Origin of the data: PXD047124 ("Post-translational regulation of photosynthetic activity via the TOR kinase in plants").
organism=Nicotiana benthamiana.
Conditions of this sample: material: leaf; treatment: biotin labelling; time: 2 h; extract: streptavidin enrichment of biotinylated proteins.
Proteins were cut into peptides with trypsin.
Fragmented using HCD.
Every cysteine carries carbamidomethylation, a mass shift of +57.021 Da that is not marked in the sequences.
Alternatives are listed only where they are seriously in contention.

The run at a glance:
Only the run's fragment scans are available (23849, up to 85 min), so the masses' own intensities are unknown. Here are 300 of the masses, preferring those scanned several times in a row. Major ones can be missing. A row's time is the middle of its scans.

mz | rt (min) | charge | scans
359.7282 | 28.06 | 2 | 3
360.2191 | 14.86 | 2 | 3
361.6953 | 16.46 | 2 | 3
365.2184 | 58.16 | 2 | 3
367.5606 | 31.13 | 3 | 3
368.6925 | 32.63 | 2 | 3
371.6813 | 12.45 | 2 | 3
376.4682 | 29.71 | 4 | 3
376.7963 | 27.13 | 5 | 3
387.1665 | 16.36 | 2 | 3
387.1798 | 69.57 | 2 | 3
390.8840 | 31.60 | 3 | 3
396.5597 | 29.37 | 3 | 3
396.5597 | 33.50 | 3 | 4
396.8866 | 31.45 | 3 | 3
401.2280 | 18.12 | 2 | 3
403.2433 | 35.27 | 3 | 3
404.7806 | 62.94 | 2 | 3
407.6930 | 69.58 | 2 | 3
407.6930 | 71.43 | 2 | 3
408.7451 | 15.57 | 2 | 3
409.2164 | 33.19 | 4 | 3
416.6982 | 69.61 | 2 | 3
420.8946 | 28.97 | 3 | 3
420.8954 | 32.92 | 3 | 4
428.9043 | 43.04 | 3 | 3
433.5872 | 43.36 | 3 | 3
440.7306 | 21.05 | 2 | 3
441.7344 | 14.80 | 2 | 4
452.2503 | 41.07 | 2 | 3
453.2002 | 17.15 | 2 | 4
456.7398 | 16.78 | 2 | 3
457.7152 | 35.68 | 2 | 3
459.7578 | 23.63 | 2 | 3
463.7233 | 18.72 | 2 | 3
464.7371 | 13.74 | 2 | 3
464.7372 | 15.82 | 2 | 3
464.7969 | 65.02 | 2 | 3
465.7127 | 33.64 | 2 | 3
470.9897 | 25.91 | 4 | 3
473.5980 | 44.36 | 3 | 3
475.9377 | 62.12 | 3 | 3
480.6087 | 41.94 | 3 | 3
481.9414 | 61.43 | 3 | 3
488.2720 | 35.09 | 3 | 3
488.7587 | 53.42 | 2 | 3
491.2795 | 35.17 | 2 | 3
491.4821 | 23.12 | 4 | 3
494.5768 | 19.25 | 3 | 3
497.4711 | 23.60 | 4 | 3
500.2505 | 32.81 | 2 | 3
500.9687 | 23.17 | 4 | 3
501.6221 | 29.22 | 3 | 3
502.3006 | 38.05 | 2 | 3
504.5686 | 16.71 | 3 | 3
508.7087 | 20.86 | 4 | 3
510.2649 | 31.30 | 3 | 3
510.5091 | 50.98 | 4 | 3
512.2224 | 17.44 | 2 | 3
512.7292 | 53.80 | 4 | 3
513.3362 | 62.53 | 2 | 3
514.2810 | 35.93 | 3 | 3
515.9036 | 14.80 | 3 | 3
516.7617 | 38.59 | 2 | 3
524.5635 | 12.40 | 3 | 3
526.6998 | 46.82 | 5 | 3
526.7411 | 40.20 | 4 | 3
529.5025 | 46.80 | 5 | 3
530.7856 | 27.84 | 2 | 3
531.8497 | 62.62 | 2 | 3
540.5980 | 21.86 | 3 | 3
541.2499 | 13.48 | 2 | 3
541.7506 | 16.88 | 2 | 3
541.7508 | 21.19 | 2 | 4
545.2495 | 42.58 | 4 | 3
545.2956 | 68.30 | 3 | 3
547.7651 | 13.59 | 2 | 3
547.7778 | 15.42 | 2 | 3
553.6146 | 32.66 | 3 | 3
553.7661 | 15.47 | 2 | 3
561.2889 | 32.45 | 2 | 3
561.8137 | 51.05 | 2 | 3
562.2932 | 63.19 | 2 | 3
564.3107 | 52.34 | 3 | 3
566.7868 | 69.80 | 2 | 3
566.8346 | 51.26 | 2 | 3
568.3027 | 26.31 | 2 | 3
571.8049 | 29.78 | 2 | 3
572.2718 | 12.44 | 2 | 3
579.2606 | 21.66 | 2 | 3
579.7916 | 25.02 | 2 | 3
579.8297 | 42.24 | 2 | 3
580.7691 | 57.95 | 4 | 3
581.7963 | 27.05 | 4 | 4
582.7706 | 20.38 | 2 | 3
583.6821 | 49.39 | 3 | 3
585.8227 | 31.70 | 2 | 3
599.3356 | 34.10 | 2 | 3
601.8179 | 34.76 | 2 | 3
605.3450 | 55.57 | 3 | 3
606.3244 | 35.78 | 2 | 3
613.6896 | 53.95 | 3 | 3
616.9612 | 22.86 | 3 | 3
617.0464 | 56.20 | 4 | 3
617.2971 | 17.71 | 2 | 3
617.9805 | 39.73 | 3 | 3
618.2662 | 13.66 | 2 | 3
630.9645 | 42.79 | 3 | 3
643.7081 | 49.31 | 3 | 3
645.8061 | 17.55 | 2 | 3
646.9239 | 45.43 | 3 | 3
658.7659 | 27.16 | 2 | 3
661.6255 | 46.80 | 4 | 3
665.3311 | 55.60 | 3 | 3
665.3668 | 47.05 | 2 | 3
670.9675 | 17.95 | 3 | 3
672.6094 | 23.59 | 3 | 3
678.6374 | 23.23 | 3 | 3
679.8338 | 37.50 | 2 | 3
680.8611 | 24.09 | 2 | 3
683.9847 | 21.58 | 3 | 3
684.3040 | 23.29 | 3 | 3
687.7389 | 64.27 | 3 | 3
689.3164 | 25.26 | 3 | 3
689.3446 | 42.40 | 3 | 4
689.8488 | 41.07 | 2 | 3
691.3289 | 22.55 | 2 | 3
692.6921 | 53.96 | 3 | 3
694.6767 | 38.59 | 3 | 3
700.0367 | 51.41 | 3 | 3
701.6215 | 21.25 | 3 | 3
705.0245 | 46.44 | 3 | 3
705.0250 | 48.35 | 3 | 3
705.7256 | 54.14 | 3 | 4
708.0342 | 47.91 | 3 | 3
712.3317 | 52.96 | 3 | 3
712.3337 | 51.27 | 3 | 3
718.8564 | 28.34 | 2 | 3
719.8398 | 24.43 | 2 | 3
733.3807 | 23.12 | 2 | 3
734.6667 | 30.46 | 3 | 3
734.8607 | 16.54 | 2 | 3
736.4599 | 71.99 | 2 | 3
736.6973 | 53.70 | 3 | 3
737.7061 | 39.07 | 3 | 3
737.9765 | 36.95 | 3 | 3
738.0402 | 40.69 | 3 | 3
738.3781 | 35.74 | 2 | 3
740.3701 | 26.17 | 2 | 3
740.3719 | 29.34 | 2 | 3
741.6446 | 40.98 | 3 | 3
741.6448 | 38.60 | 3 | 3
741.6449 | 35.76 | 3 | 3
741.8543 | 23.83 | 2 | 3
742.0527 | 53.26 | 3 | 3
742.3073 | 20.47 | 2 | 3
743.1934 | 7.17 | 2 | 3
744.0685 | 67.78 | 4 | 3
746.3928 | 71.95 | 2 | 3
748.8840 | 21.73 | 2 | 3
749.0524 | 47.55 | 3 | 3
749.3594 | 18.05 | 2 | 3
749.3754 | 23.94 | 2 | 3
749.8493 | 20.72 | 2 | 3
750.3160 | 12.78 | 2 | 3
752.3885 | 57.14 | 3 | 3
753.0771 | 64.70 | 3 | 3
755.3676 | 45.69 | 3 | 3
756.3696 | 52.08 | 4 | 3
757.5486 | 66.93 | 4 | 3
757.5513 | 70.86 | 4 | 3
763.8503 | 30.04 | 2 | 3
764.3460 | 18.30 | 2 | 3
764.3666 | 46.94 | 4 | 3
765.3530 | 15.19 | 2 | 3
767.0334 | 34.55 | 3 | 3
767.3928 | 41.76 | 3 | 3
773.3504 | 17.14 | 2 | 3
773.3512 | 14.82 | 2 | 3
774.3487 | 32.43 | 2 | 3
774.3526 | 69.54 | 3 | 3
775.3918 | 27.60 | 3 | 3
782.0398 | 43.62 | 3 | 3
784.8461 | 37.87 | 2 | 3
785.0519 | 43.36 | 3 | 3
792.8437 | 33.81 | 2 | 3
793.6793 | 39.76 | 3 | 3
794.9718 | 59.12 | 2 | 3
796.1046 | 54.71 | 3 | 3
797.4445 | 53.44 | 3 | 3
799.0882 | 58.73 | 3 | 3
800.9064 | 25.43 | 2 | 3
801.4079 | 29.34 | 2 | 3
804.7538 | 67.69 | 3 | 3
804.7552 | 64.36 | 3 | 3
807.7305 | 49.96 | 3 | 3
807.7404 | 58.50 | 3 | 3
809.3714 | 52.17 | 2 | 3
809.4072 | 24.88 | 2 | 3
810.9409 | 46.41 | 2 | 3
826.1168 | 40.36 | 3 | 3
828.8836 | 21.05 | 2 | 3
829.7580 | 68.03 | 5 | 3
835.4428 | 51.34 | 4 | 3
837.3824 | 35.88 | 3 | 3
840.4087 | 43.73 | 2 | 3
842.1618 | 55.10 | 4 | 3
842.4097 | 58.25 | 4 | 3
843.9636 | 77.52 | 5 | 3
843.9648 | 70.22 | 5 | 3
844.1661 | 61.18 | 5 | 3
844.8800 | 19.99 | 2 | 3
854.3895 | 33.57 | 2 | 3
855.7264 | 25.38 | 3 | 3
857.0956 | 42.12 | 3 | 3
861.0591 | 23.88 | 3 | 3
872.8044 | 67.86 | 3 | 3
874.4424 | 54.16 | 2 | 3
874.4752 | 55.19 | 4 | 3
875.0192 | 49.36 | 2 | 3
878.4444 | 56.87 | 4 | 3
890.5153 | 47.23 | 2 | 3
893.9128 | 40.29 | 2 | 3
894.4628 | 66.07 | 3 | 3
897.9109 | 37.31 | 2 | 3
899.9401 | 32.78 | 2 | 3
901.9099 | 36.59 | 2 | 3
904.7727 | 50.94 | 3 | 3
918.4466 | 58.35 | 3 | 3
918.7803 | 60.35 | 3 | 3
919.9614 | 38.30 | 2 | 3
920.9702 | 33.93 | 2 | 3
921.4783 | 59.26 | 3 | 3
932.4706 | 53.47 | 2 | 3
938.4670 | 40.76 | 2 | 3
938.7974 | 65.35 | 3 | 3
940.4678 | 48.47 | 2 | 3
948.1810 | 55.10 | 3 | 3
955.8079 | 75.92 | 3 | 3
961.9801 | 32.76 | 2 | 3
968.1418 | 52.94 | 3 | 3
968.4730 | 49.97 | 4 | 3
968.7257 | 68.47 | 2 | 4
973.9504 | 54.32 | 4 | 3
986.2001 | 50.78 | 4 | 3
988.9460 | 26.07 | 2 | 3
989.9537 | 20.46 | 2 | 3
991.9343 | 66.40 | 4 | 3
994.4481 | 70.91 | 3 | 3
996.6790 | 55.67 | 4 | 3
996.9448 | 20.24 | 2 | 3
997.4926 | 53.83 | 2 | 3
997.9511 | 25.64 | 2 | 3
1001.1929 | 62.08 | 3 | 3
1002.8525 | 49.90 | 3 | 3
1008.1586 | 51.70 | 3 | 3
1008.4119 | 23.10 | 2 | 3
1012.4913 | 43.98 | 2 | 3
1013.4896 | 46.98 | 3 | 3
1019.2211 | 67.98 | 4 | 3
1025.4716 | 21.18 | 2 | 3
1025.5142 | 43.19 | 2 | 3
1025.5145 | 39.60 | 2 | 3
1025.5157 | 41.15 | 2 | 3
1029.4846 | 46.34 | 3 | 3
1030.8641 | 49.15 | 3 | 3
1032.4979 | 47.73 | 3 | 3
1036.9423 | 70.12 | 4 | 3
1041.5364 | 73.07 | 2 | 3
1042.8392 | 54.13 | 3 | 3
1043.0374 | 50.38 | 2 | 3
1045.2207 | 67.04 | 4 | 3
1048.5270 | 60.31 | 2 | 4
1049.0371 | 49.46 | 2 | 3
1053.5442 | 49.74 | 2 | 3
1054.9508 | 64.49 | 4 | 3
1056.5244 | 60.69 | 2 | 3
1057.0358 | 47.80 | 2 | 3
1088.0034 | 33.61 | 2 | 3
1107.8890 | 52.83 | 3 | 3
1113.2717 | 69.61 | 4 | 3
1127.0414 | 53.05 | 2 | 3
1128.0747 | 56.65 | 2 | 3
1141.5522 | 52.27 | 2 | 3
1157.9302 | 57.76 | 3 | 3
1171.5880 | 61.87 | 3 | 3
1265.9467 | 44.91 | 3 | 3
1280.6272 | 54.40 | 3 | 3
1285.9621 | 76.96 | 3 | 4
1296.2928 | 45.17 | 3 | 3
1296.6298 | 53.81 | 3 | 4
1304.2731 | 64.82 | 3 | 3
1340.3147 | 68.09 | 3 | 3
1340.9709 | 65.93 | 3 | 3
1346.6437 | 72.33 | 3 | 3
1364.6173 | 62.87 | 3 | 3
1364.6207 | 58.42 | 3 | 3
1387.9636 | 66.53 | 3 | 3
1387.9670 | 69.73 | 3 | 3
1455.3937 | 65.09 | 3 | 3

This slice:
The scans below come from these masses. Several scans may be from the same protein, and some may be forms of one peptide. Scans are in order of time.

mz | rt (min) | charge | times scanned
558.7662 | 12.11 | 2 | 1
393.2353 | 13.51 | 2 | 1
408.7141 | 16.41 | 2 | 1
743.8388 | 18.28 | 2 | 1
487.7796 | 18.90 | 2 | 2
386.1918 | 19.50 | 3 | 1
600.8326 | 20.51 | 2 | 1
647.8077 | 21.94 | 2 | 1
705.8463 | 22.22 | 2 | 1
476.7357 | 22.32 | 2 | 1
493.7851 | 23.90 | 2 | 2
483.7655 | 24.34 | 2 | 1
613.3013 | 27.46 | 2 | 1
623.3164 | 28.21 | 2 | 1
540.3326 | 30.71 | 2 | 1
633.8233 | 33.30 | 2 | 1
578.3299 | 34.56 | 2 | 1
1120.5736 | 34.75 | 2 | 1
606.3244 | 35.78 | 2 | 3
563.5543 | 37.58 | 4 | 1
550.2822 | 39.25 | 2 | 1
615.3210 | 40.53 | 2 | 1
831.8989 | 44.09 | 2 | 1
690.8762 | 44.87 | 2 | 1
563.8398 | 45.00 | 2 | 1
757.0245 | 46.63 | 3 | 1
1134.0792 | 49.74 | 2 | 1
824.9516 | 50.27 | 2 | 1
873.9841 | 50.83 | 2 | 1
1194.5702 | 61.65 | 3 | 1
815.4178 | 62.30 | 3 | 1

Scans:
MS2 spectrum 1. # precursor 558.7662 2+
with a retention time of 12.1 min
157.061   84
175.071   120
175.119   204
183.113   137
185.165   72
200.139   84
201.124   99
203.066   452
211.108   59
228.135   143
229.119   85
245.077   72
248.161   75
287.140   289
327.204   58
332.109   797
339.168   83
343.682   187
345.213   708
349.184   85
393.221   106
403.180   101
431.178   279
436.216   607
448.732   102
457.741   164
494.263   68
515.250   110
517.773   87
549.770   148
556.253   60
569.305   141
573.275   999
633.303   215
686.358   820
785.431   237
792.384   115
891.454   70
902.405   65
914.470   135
Marked peaks: 175.071 = a2, 175.119 = y1, 201.124 = EV-CO internal, 203.066 = b2, 211.108 = EV-H2O internal, 229.119 = EV internal, 245.077 = DE internal, 287.140 = y5^2, 332.109 = b3, 343.682 = y6^2, 349.184 = y3, 393.221 = y7^2, 403.180 = a4, 431.178 = b4, 436.216 = y4, 448.732 = y8-H2O^2, 457.741 = y8^2, 515.250 = y9^2, 556.253 = y5-NH3, 573.275 = y5, 686.358 = y6, 785.431 = y7, 914.470 = y8
Top candidate: SDEVLHSSSR - 0.99
From: Phosphoenolpyruvate carboxylase (LOC104217758, A0A1U7VJ78, Nicotiana sylvestris)

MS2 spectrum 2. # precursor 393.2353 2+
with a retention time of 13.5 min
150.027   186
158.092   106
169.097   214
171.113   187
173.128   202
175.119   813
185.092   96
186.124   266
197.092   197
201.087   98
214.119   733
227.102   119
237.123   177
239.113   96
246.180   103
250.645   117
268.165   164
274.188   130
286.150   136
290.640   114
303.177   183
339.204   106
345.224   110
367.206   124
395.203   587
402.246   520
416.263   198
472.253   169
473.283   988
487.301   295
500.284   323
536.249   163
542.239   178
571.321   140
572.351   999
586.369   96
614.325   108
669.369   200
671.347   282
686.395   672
Marked peaks: 158.092 = y1-NH3, 171.113 = VA internal, 175.119 = y1, 186.124 = a2, 197.092 = b2-NH3, 214.119 = b2, 286.150 = y2-NH3, 303.177 = y2, 402.246 = y3, 473.283 = y4, 572.351 = y5, 669.369 = y6-NH3, 686.395 = y6
Top candidate: VNVAVQR - 0.99
From: NADPH--cytochrome P450 reductase (LOC104234621, A0A1U7X310, Nicotiana sylvestris)

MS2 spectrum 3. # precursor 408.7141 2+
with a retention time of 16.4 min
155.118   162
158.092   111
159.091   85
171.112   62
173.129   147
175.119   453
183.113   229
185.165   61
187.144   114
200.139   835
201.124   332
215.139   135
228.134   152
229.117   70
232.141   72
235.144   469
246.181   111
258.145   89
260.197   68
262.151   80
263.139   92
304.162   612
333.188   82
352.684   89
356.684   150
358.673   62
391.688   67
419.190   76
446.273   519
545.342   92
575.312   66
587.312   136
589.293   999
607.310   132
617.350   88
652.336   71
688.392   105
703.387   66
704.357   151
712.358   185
Marked peaks: 158.092 = y1-NH3, 171.112 = IG internal, 175.119 = y1, 200.139 = a2, 201.124 = ID-CO internal, 228.134 = b2, 229.117 = ID internal, 304.162 = y2, 419.190 = y3, 589.293 = y5
Top candidate: NIGIDER - 0.90
From: Phosphoenolpyruvate carboxylase (LOC104217758, A0A1U7VJ78, Nicotiana sylvestris)

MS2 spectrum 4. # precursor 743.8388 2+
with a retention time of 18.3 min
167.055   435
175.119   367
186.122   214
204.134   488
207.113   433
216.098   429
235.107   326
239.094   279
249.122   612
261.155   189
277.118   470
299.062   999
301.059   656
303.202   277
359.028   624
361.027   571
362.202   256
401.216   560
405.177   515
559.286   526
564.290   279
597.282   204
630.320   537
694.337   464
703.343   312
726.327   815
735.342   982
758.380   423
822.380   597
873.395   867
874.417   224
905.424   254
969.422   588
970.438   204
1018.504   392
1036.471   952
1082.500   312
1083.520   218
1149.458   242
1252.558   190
Marked peaks: 249.122 = a2, 261.155 = y2, 277.118 = b2, 362.202 = y3, 405.177 = b3, 564.290 = y5, 822.380 = y7, 905.424 = y8-CH4SO, 969.422 = y8, 1018.504 = y9-CH4SO, 1082.500 = y9
Top candidate: FEQIM[Oxidation]EETTTNK - 0.99
From: Peroxidase (LOC104230883, A0A1U7X5C8, Nicotiana sylvestris)

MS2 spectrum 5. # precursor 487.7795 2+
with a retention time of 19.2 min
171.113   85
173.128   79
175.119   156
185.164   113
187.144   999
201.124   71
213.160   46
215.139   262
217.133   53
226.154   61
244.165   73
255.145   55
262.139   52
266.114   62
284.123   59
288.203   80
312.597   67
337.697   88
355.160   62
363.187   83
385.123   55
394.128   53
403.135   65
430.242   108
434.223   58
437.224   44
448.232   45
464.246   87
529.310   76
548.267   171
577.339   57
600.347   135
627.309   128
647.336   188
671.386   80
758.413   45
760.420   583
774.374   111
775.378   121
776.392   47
Marked peaks: 185.164 = LV-CO internal, 187.144 = a2, 213.160 = LV internal, 215.139 = b2, 262.139 = y2, 363.187 = y3, 434.223 = y4, 548.267 = y5, 647.336 = y6, 760.420 = y7
Top candidate: TILVNATDK - 0.99
From: Uncharacterized protein LOC107773903 (LOC107773903, A0AC58TJC0, Nicotiana tabacum)

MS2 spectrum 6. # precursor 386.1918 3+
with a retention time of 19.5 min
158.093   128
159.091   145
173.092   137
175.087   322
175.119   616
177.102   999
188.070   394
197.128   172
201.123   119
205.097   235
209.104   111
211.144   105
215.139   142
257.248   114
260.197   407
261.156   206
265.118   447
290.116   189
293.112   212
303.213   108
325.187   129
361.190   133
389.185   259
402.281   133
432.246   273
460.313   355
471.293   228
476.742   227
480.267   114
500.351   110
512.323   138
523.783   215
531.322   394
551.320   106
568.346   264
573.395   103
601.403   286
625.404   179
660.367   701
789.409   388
Marked peaks: 158.093 = y1-NH3, 175.119 = y1, 177.102 = a2, 205.097 = b2, 303.213 = y2, 402.281 = y3, 476.742 = y7^2, 531.322 = y4, 660.367 = y5, 789.409 = y6
Top candidate: GFYEEEVKR - 0.99
From: a variant or close relative of V-type proton ATPase subunit (LOC104237547, A0A1U7XD85, Nicotiana sylvestris)

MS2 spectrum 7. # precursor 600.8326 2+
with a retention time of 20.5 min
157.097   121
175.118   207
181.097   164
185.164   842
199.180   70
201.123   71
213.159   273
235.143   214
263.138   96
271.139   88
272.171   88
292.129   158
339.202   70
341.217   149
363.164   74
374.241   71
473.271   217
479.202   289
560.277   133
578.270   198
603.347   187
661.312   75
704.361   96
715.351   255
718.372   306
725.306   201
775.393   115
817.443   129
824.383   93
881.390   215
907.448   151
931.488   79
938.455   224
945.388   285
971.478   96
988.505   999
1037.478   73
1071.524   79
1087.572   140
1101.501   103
Marked peaks: 157.097 = VG internal, 185.164 = a2, 213.159 = b2, 271.139 = VGN internal, 603.347 = y5, 718.372 = y6, 817.443 = y7, 931.488 = y8, 971.478 = y9-NH3, 988.505 = y9, 1087.572 = y10
Top candidate: IVGNVDTNQLK - 0.99
From: Transducin beta-like protein 2 (LOC104213329, A0A1U7V836, Nicotiana sylvestris)

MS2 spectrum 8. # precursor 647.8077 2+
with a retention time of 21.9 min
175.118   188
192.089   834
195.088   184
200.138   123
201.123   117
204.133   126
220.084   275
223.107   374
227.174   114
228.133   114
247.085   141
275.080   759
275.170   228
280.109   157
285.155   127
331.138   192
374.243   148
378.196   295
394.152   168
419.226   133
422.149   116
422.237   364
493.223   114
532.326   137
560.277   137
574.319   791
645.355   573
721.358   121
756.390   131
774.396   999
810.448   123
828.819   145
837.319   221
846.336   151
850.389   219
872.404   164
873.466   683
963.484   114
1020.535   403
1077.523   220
Marked peaks: 247.085 = a3, 275.080 = b3, 378.196 = y4, 394.152 = a4, 422.149 = b4, 574.319 = y6, 645.355 = y7, 756.390 = y8-H2O, 774.396 = y8, 873.466 = y9, 1020.535 = y10
Top candidate: GGCFVEAPVSGSK - 0.99
From: Glyoxylate/succinic semialdehyde reductase 1 (LOC104217511, A0A1U7VVX0, Nicotiana sylvestris)

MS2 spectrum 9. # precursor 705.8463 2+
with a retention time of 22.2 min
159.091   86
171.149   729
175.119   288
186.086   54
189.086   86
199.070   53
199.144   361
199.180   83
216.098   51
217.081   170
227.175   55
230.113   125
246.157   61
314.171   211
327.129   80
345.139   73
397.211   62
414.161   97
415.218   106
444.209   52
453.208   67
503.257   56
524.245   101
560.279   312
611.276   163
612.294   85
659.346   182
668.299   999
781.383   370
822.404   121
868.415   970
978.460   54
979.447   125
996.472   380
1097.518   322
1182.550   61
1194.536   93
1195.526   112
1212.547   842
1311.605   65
Marked peaks: 171.149 = a2, 175.119 = y1, 189.086 = DT-CO internal, 199.070 = DT-H2O internal, 199.144 = b2, 216.098 = QS internal, 217.081 = DT internal, 230.113 = TQ internal, 314.171 = b3, 327.129 = DTQ-H2O internal, 345.139 = DTQ internal, 397.211 = b4-H2O, 415.218 = b4, 444.209 = VDTQ internal, 453.208 = y3, 524.245 = y4, 611.276 = y5, 612.294 = b6-H2O, 668.299 = y6, 781.383 = y7, 868.415 = y8, 978.460 = y9-H2O, 979.447 = y9-NH3, 996.472 = y9, 1097.518 = y10, 1194.536 = y11-H2O, 1195.526 = y11-NH3, 1212.547 = y11, 1311.605 = y12
Top candidate: VVDTQSIGSAYDR - 0.99
From: Uncharacterized protein LOC104218542 (LOC104218542, A0A1U7VR03, Nicotiana sylvestris)

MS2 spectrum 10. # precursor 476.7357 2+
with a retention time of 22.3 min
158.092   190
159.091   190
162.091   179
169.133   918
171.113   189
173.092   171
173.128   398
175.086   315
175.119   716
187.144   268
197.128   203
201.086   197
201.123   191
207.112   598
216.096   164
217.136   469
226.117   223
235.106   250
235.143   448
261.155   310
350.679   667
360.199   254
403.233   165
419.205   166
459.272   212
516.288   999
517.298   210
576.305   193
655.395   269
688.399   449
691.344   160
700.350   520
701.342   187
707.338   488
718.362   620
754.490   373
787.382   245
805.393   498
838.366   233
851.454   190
Marked peaks: -
Top candidate: unknown

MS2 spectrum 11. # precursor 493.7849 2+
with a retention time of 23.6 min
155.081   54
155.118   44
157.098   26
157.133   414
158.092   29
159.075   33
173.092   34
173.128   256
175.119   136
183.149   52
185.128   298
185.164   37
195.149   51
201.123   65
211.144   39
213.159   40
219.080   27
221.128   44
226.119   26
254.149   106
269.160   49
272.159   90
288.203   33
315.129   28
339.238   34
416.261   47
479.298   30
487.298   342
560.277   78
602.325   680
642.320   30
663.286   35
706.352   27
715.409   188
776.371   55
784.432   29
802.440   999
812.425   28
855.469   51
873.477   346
Marked peaks: 157.133 = a2, 158.092 = y1-NH3, 159.075 = AS internal, 173.128 = SI-CO internal, 175.119 = y1, 185.128 = b2, 201.123 = SI internal, 254.149 = b3-H2O, 272.159 = b3, 288.203 = y2, 315.129 = DAQ internal, 416.261 = y3, 487.298 = y4, 602.325 = y5, 715.409 = y6, 784.432 = y7-H2O, 802.440 = y7, 855.469 = y8-H2O, 873.477 = y8
Top candidate: LASIDAQLR - 0.99
From: Phosphoenolpyruvate carboxylase (LOC104217758, A0A1U7VJ78, Nicotiana sylvestris)

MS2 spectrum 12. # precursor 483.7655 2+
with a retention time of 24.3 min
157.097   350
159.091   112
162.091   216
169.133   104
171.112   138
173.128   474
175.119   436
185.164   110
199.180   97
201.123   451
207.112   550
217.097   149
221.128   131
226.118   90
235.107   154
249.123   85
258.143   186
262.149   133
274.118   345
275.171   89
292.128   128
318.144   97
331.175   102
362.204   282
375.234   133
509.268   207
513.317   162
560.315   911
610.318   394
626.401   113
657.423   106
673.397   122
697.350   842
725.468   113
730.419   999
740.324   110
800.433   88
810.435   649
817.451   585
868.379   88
Marked peaks: 157.097 = b2, 258.143 = y2-NH3, 275.171 = y2, 362.204 = y3, 509.268 = y4, 610.318 = y5, 697.350 = y6, 810.435 = y7
Top candidate: GVLSTFSQK - 0.99
From: Uncharacterized protein LOC104233510 (LOC104233510, A0A1U7XE32, Nicotiana sylvestris)

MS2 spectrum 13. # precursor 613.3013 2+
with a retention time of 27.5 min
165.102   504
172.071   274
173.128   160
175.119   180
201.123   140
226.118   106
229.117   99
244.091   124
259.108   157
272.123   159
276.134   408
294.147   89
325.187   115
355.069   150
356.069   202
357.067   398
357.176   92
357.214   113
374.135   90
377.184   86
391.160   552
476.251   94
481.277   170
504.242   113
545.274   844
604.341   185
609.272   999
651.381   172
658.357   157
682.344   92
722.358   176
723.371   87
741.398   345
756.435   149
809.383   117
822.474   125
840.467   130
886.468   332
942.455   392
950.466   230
Marked peaks: 259.108 = b2-NH3, 276.134 = b2, 294.147 = y2, 357.176 = QDL internal, 374.135 = b3-NH3, 391.160 = b3, 476.251 = a4, 504.242 = b4, 545.274 = y5-CH4SO, 609.272 = y5, 658.357 = y6-CH4SO, 722.358 = y6, 886.468 = y8-CH4SO, 950.466 = y8
Top candidate: FQDLLPSMM[Oxidation]K - 0.50; or FQDLLPAM[Oxidation]M[Oxidation]K - 0.35

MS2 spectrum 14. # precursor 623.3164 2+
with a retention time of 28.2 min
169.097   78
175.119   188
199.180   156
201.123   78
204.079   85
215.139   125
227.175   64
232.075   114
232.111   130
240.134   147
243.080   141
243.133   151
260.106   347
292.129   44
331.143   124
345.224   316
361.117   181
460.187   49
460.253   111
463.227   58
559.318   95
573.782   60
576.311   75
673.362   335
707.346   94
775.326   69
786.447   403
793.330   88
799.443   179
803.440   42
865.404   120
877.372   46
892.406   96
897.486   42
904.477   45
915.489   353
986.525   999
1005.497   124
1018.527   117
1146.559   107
Marked peaks: 175.119 = y1, 204.079 = CA-CO internal, 215.139 = EL-CO internal, 232.075 = CA internal, 232.111 = a2, 243.133 = EL internal, 260.106 = b2, 331.143 = b3, 345.224 = y3, 361.117 = CAE internal, 460.187 = b4, 460.253 = y4, 559.318 = y5, 573.782 = y10^2, 673.362 = y6, 786.447 = y7, 897.486 = y8-H2O, 915.489 = y8, 986.525 = y9, 1146.559 = y10
Top candidate: VCAELNVDGLR - 0.99
From: Magnesium-chelatase subunit ChlI, chloroplastic (CHLI, O22436, Nicotiana tabacum)

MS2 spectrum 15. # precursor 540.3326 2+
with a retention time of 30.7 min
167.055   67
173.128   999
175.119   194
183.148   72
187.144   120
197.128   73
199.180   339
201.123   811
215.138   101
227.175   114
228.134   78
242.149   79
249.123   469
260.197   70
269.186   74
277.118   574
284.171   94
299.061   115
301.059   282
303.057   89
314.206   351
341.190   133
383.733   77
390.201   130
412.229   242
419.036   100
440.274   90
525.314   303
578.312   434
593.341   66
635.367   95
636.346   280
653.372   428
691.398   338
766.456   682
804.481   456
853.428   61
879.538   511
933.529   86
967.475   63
Marked peaks: 173.128 = a2, 199.180 = LL-CO internal, 201.123 = b2, 227.175 = LL internal, 242.149 = LQ internal, 284.171 = y2, 314.206 = b3, 341.190 = y3, 383.733 = y7^2, 412.229 = y4, 440.274 = y8^2, 525.314 = y5, 636.346 = y6-NH3, 653.372 = y6, 766.456 = y7, 879.538 = y8
Top candidate: SLLLQIAGHK - 0.99
From: Phosphoenolpyruvate carboxylase (LOC104217758, A0A1U7VJ78, Nicotiana sylvestris)
Probable second peptide in the scan: FELIGSSSIK, charge 2, m/z 540.80; its peaks: 260.197 = y2, 277.118 = b2, 390.201 = b3, 578.312 = y6, 691.398 = y7, 804.481 = y8, 933.529 = y9

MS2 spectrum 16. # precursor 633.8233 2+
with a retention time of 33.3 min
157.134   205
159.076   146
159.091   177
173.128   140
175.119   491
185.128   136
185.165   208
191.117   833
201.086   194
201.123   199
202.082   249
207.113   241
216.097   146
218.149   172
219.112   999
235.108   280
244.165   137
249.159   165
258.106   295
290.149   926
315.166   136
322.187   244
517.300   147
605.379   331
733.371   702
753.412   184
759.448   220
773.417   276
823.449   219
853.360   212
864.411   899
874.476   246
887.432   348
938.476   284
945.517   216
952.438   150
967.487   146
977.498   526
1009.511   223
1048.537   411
Marked peaks: 157.134 = AL-CO internal, 185.128 = AL internal, 191.117 = a2, 201.123 = y2-NH3, 218.149 = y2, 219.112 = b2, 290.149 = b3, 517.300 = y5, 733.371 = y7, 864.411 = y8, 977.498 = y9, 1048.537 = y10
Top candidate: AFALMSEEGIAK - 0.99
From: Alanine--tRNA ligase (LOC107804690, A0A1S4B5E8, Nicotiana tabacum)

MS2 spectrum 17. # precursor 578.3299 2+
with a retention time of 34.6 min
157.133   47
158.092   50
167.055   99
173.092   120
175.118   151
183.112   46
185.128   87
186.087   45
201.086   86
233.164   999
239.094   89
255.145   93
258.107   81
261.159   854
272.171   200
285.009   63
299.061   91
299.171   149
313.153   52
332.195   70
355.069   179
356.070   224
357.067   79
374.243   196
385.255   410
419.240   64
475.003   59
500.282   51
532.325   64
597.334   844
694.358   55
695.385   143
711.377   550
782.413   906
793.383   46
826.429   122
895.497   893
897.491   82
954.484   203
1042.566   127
Marked peaks: 157.133 = LA-CO internal, 158.092 = y1-NH3, 175.118 = y1, 185.128 = LA internal, 186.087 = AN internal, 233.164 = a2, 255.145 = y2-NH3, 261.159 = b2, 272.171 = y2, 299.171 = y5^2, 332.195 = FLA internal, 374.243 = b3, 385.255 = y3, 500.282 = y4, 597.334 = y5, 711.377 = y6, 782.413 = y7, 895.497 = y8, 1042.566 = y9
Top candidate: LFLANPDLPR - 0.99
From: 12-oxophytodienoate reductase (LOC104220906, A0A1U7VUX5, Nicotiana sylvestris)

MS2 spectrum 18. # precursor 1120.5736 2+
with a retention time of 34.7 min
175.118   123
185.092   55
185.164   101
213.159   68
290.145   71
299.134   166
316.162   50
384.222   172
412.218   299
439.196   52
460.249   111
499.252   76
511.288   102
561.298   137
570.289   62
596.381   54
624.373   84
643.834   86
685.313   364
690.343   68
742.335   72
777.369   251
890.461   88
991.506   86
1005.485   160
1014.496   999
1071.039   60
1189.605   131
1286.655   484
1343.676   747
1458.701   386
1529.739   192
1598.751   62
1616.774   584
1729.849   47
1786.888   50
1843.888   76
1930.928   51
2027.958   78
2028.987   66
Marked peaks: 175.118 = y1, 185.092 = PS internal, 185.164 = a2, 213.159 = b2, 290.145 = y2, 299.134 = PSGG internal, 412.218 = PSGGI internal, 460.249 = y4, 499.252 = PSGGIS internal, 511.288 = b6, 561.298 = y5, 624.373 = b7, 643.834 = y12^2, 690.343 = y6, 777.369 = y7, 890.461 = y8, 991.506 = y9, 1005.485 = y21-H2O^2, 1014.496 = y21^2, 1071.039 = y22^2, 1189.605 = y11, 1286.655 = y12, 1343.676 = y13, 1458.701 = y14, 1529.739 = y15, 1598.751 = y16-H2O, 1616.774 = y16, 1729.849 = y17, 1786.888 = y18, 1843.888 = y19, 1930.928 = y20
Top candidate: VLPSGGISADGPPTTLSETGIDR - 0.99
From: Protein TOC75-3, chloroplastic (LOC104228787, A0A1U7WM21, Nicotiana sylvestris)

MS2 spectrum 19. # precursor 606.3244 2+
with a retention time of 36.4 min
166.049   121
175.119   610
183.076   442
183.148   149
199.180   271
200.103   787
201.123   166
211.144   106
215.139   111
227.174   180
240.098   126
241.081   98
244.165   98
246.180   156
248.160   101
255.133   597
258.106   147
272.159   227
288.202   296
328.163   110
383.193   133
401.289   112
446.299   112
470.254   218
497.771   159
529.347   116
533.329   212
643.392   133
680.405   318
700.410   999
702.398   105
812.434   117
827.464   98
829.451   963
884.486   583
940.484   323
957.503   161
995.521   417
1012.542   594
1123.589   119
Marked peaks: 183.076 = b2-NH3, 200.103 = b2, 246.180 = y2, 328.163 = b3, 446.299 = y4, 497.771 = y9-H2O^2, 533.329 = y5, 680.405 = y6, 827.464 = y7, 884.486 = y8, 995.521 = y9-NH3, 1012.542 = y9, 1123.589 = y10-NH3
Top candidate: AQQGFFSSLVK - 0.99
From: Alanine--tRNA ligase (LOC107804690, A0A1S4B5E8, Nicotiana tabacum)

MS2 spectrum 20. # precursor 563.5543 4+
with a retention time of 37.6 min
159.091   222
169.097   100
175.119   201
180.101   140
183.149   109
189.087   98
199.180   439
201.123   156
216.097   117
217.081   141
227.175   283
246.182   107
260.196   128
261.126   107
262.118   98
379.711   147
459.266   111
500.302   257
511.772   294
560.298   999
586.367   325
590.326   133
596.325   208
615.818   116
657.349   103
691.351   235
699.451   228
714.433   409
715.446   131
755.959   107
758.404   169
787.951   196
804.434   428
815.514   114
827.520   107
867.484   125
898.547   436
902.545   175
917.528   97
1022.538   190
Marked peaks: 175.119 = y1, 459.266 = y4, 511.772 = y9^2, 560.298 = y10^2, 596.325 = y5, 615.818 = y11-NH3^2, 691.351 = b8, 804.434 = b9, 1022.538 = y9
Top candidate: GGGPTHLAILSQPPDTIHGNLR - 0.90
From: Phosphoenolpyruvate carboxylase (LOC104217758, A0A1U7VJ78, Nicotiana sylvestris)

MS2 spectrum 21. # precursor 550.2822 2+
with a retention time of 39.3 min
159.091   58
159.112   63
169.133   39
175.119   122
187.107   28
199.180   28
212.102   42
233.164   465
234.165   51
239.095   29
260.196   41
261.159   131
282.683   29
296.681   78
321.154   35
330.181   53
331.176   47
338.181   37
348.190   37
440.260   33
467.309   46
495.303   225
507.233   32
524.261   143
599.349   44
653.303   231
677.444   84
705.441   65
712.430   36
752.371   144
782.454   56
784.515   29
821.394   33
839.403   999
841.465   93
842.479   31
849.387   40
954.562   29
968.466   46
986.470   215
Marked peaks: 159.091 = imm. W, 159.112 = SV-CO internal, 175.119 = y1, 187.107 = SV internal, 233.164 = a2, 234.165 = a2 isotope, 261.159 = b2, 321.154 = y2-NH3, 330.181 = b3-H2O, 338.181 = y2, 348.190 = b3, 507.233 = y3-NH3, 524.261 = y3, 653.303 = y4, 752.371 = y5, 821.394 = y6-H2O, 839.403 = y6, 968.466 = y7-H2O, 986.470 = y7
Top candidate: LFSVEWYR - 0.98
From: Phosphoenolpyruvate carboxylase (LOC104217758, A0A1U7VJ78, Nicotiana sylvestris)
Probable second peptide in the scan: AGRPIPIPNSGLQITQLGHVK, charge 4, m/z 549.82; its peaks: 440.260 = y4, 495.303 = b5, 705.441 = b7, 782.454 = y7

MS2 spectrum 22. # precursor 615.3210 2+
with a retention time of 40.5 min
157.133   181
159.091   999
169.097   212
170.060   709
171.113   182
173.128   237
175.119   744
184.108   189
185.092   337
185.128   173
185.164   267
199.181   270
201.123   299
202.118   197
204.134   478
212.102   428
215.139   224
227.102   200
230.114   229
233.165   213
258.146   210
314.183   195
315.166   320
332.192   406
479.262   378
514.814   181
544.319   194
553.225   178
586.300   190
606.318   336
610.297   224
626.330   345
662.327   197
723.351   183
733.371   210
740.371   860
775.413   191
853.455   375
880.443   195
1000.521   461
Marked peaks: 202.118 = a2, 204.134 = y2, 212.102 = b2-H2O, 230.114 = b2, 314.183 = y3-H2O, 315.166 = y3-NH3, 332.192 = y3, 479.262 = y4, 586.300 = b5-H2O, 606.318 = parent-H2O^2, 626.330 = y5, 723.351 = y6-NH3, 733.371 = b6-H2O, 740.371 = y6, 853.455 = y7, 1000.521 = y8
Top candidate: QTFINFFQGK - 0.99
From: Alanine--tRNA ligase (LOC107804690, A0A1S4B5E8, Nicotiana tabacum)

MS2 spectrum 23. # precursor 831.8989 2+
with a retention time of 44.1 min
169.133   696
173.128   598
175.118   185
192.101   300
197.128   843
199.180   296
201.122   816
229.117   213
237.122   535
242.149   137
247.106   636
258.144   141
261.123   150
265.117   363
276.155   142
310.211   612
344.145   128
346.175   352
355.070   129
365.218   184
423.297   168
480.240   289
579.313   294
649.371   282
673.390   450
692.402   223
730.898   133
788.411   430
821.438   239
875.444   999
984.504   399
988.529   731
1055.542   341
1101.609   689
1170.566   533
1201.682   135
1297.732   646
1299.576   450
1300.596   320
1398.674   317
Marked peaks: 201.122 = y2-NH3, 237.122 = a2, 247.106 = b2-H2O, 265.117 = b2, 344.145 = VED internal, 346.175 = b3-H2O, 365.218 = y3, 480.240 = y4, 579.313 = y5, 692.402 = y6, 821.438 = y7, 984.504 = y8, 1055.542 = y9, 1170.566 = y10, 1398.674 = y12
Top candidate: YTVEDAYEIVDFAK - 0.99
From: Beta-hexosaminidase (LOC104237406, A0A1U7XSL7, Nicotiana sylvestris)

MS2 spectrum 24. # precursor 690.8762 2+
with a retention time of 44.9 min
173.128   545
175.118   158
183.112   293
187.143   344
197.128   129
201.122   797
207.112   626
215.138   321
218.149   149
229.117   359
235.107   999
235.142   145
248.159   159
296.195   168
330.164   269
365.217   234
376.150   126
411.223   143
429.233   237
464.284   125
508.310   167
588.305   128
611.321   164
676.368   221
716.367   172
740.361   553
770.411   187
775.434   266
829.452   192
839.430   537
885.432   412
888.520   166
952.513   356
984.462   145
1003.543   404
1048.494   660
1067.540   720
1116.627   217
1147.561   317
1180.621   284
Marked peaks: 173.128 = a2, 183.112 = b2-H2O, 187.143 = TI-CO internal, 197.128 = TI-H2O internal, 201.122 = b2, 215.138 = TI internal, 218.149 = y2, 229.117 = ID internal, 296.195 = b3-H2O, 330.164 = TID internal, 365.217 = y3, 376.150 = VEM[Oxidation] internal, 411.223 = b4-H2O, 429.233 = b4, 464.284 = y4, 611.321 = y5, 676.368 = y6-CH4SO, 740.361 = y6, 775.434 = y7-CH4SO, 839.430 = y7, 888.520 = y8-CH4SO, 952.513 = y8, 1003.543 = y9-CH4SO, 1067.540 = y9, 1116.627 = y10-CH4SO, 1180.621 = y10
Top candidate: VTIDLVEM[Oxidation]VFAK - 0.99
From: Phosphoenolpyruvate carboxylase (LOC104217758, A0A1U7VJ78, Nicotiana sylvestris)
Probable second peptide in the scan: YAVYDFDFLTK, charge 2, m/z 691.34; its peaks: 235.107 = b2, 248.159 = y2, 508.310 = y4, 885.432 = y7, 1048.494 = y8, 1147.561 = y9

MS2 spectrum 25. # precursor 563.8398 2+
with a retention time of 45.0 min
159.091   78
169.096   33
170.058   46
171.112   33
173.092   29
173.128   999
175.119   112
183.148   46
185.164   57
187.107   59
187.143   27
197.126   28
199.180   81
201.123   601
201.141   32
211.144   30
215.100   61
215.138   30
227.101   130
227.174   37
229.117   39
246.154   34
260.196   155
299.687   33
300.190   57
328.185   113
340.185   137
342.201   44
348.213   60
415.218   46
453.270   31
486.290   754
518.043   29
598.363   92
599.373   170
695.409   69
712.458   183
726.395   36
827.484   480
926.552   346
Marked peaks: 173.128 = a2, 183.148 = LP-CO internal, 187.107 = VD-CO internal, 199.180 = LL-CO internal, 201.123 = b2, 211.144 = LP internal, 215.100 = VD internal, 227.101 = PE internal, 227.174 = LL internal, 229.117 = DL internal, 260.196 = y2, 300.190 = b3, 328.185 = LVD internal, 340.185 = LPE internal, 342.201 = DLL internal, 415.218 = b4, 453.270 = LLPE internal, 486.290 = y4, 599.373 = y5, 712.458 = y6, 827.484 = y7, 926.552 = y8
Top candidate: SLVDLLPEIK - 0.99
From: Magnesium-chelatase subunit ChlI, chloroplastic (CHLI, O22436, Nicotiana tabacum)

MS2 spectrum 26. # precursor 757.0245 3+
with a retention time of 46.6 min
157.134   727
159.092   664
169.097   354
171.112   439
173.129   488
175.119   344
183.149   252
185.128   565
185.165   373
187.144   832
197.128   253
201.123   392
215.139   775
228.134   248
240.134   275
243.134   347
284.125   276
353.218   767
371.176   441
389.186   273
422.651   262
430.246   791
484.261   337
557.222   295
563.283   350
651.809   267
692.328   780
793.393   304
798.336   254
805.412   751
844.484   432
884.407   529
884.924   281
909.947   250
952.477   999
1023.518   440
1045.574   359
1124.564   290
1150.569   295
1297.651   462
Marked peaks: -
Top candidate: none found

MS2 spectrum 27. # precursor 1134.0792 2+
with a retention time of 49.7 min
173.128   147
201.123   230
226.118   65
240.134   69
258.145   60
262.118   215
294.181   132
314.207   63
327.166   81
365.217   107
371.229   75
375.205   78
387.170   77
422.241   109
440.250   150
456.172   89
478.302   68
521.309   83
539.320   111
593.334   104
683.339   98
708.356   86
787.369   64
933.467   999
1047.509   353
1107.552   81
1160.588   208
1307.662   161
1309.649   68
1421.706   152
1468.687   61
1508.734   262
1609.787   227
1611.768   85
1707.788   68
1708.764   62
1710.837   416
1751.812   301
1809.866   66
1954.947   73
Marked peaks: 173.128 = a2, 201.123 = b2, 226.118 = PQ internal, 240.134 = LGS-H2O internal, 258.145 = LGS internal, 262.118 = NF internal, 294.181 = y2, 314.207 = b3, 365.217 = y3, 371.229 = b4, 375.205 = NFL internal, 440.250 = b5-H2O, 456.172 = PQDD internal, 478.302 = y4, 539.320 = b6-H2O, 593.334 = y5, 708.356 = y6, 933.467 = y8, 1047.509 = y9, 1160.588 = y10, 1307.662 = y11, 1421.706 = y12, 1508.734 = y13, 1609.787 = y14, 1710.837 = y15
Top candidate: SILGSVTTSNFLNPQDDLAFK - 0.99
From: Protein TOC75-3, chloroplastic (LOC104228787, A0A1U7WM21, Nicotiana sylvestris)

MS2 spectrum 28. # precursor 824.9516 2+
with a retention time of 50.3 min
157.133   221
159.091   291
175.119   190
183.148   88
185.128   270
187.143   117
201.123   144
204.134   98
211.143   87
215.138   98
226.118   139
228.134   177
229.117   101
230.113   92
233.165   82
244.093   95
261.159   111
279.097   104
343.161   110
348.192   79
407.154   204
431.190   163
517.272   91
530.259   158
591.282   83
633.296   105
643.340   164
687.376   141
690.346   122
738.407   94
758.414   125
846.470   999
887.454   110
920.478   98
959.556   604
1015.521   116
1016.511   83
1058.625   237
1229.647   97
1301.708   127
Marked peaks: 157.133 = a2, 183.148 = LP-CO internal, 185.128 = b2, 204.134 = y2, 211.143 = LP internal, 228.134 = QV internal, 244.093 = DQ internal, 279.097 = YD internal, 343.161 = DQV internal, 348.192 = b3, 407.154 = YDQ internal, 431.190 = PAFD internal, 530.259 = PAFDV internal, 591.282 = b5, 643.340 = PAFDVL internal, 690.346 = b6, 846.470 = y8, 959.556 = y9, 1058.625 = y10, 1301.708 = y12
Top candidate: ALYDQVLPAFDVLGK - 0.90
From: Glyoxylate/succinic semialdehyde reductase 1 (LOC104217511, A0A1U7VVX0, Nicotiana sylvestris)

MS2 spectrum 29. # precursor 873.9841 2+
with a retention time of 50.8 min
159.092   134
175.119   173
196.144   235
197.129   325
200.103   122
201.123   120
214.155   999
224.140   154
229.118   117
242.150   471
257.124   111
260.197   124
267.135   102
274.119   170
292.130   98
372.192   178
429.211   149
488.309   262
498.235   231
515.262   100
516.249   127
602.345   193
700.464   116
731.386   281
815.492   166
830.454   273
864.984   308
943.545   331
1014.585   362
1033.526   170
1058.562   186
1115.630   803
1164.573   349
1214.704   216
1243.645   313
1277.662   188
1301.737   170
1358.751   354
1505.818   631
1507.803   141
Marked peaks: 200.103 = AQ internal, 201.123 = VT internal, 214.155 = a2, 224.140 = b2-H2O, 229.118 = DL internal, 242.150 = b2, 260.197 = y2, 274.119 = FGS-H2O internal, 292.130 = FGS internal, 372.192 = b3-NH3, 429.211 = b4-NH3, 488.309 = y4, 515.262 = b5-H2O, 516.249 = b5-NH3, 700.464 = y6, 815.492 = y7, 864.984 = parent-H2O^2, 943.545 = y8, 1014.585 = y9, 1115.630 = y10, 1214.704 = y11, 1301.737 = y12, 1358.751 = y13, 1505.818 = y14
Top candidate: QIFGSVTAQDLVDIIK - 0.99
From: Large ribosomal subunit protein bL9c (LOC107799768, A0A1S4APJ0, Nicotiana tabacum)

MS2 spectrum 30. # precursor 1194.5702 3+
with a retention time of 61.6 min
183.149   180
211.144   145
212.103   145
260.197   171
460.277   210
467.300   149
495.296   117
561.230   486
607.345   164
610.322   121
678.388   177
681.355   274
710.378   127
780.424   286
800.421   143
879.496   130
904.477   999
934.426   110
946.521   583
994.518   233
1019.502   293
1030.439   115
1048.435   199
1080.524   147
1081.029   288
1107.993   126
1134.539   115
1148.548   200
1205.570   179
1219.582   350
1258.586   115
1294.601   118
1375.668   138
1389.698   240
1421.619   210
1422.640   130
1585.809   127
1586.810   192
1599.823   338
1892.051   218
Marked peaks: -
Top candidate: unidentified

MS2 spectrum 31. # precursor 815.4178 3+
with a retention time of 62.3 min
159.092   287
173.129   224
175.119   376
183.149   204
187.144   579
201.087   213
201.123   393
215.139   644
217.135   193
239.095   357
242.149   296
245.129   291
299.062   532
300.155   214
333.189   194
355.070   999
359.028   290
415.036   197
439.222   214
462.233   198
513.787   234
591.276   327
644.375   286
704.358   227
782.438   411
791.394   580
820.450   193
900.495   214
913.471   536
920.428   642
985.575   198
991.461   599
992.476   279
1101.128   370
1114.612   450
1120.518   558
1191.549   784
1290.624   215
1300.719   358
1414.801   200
Marked peaks: 173.129 = SL-CO internal, 175.119 = y1, 201.087 = AE internal, 201.123 = SL internal, 242.149 = b2, 300.155 = VAE internal, 333.189 = y3, 439.222 = b4-NH3, 462.233 = y4, 591.276 = y5, 704.358 = y6, 782.438 = b8, 791.394 = y7, 913.471 = b9, 920.428 = y8, 991.461 = y9, 1120.518 = y10, 1191.549 = y11, 1290.624 = y12
Top candidate: QLVDVVGAMLQVAEAESLEEGTR - 0.99
From: Uncharacterized protein LOC107773903 (LOC107773903, A0AC58TJC0, Nicotiana tabacum)

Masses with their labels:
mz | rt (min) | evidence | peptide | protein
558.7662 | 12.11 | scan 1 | SDEVLHSSSR | Phosphoenolpyruvate carboxylase (A0A1U7VJ78)
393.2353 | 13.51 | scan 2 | VNVAVQR | NADPH--cytochrome P450 reductase (A0A1U7X310)
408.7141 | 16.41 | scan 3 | NIGIDER | Phosphoenolpyruvate carboxylase (A0A1U7VJ78)
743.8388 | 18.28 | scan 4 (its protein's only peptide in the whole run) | FEQIM[Oxidation]EETTTNK | Peroxidase (A0A1U7X5C8) (rests on one peptide)
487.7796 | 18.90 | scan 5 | TILVNATDK | Uncharacterized protein LOC107773903 (A0AC58TJC0)
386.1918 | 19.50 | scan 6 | GFYEEEVKR | a variant or close relative of V-type proton ATPase subunit (A0A1U7XD85)
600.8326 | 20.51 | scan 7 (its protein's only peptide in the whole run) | IVGNVDTNQLK | Transducin beta-like protein 2 (A0A1U7V836) (rests on one peptide)
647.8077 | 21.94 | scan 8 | GGCFVEAPVSGSK | Glyoxylate/succinic semialdehyde reductase 1 (A0A1U7VVX0)
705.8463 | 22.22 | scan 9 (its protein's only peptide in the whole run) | VVDTQSIGSAYDR | Uncharacterized protein LOC104218542 (A0A1U7VR03) (rests on one peptide)
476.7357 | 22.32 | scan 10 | no label | -
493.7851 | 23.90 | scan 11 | LASIDAQLR | Phosphoenolpyruvate carboxylase (A0A1U7VJ78)
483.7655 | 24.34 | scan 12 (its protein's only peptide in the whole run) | GVLSTFSQK | Uncharacterized protein LOC104233510 (A0A1U7XE32) (rests on one peptide)
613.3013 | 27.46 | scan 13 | FQDLLPSMM[Oxidation]K (only a guess) | -
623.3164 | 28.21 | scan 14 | VCAELNVDGLR | CHLI
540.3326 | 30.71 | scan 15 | SLLLQIAGHK | Phosphoenolpyruvate carboxylase (A0A1U7VJ78)
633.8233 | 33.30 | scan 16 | AFALMSEEGIAK | Alanine--tRNA ligase (A0A1S4B5E8)
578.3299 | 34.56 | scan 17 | LFLANPDLPR | 12-oxophytodienoate reductase (A0A1U7VUX5)
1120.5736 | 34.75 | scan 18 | VLPSGGISADGPPTTLSETGIDR | Protein TOC75-3, chloroplastic (A0A1U7WM21)
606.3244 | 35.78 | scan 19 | AQQGFFSSLVK | Alanine--tRNA ligase (A0A1S4B5E8)
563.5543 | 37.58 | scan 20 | GGGPTHLAILSQPPDTIHGNLR | Phosphoenolpyruvate carboxylase (A0A1U7VJ78)
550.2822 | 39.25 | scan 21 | LFSVEWYR | Phosphoenolpyruvate carboxylase (A0A1U7VJ78)
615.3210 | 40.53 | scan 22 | QTFINFFQGK | Alanine--tRNA ligase (A0A1S4B5E8)
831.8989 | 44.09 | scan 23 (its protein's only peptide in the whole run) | YTVEDAYEIVDFAK | Beta-hexosaminidase (A0A1U7XSL7) (rests on one peptide)
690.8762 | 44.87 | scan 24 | VTIDLVEM[Oxidation]VFAK | Phosphoenolpyruvate carboxylase (A0A1U7VJ78)
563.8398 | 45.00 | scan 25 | SLVDLLPEIK | CHLI
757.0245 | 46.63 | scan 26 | no label | -
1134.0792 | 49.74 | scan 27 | SILGSVTTSNFLNPQDDLAFK | Protein TOC75-3, chloroplastic (A0A1U7WM21)
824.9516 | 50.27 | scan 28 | ALYDQVLPAFDVLGK | Glyoxylate/succinic semialdehyde reductase 1 (A0A1U7VVX0)
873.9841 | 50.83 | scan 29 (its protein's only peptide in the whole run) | QIFGSVTAQDLVDIIK | Large ribosomal subunit protein bL9c (A0A1S4APJ0) (rests on one peptide)
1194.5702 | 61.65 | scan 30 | no label | -
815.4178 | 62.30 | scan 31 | QLVDVVGAMLQVAEAESLEEGTR | Uncharacterized protein LOC107773903 (A0AC58TJC0)

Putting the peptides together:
- Scans 1, 3, 11, 15, 20, 21 and 24: 7 peptides of Phosphoenolpyruvate carboxylase (LOC104217758, A0A1U7VJ78, Nicotiana sylvestris). These scans cover residues 9-17, 265-271, 339-348, 577-584, 644-665, 820-831 and 865-874 of its 966 residues.
- Scans 5 and 31: 2 peptides of Uncharacterized protein LOC107773903 (LOC107773903, A0AC58TJC0, Nicotiana tabacum). These scans cover residues 269-291 and 551-559 of its 1116 residues.
- Scans 8 and 28: 2 peptides of Glyoxylate/succinic semialdehyde reductase 1 (LOC104217511, A0A1U7VVX0, Nicotiana sylvestris). These scans cover residues 113-125 and 142-156 of its 292 residues.
- Scans 14 and 25: 2 peptides of Magnesium-chelatase subunit ChlI, chloroplastic (CHLI, O22436, Nicotiana tabacum). These scans cover residues 133-142 and 355-365 of its 426 residues.
- Scans 16, 19 and 22: 3 peptides of Alanine--tRNA ligase (LOC107804690, A0A1S4B5E8, Nicotiana tabacum). These scans cover residues 90-99, 418-428 and 802-813 of its 1027 residues.
- Scans 18 and 27: 2 peptides of Protein TOC75-3, chloroplastic (LOC104228787, A0A1U7WM21, Nicotiana sylvestris). These scans cover residues 485-505 and 596-618 of its 810 residues.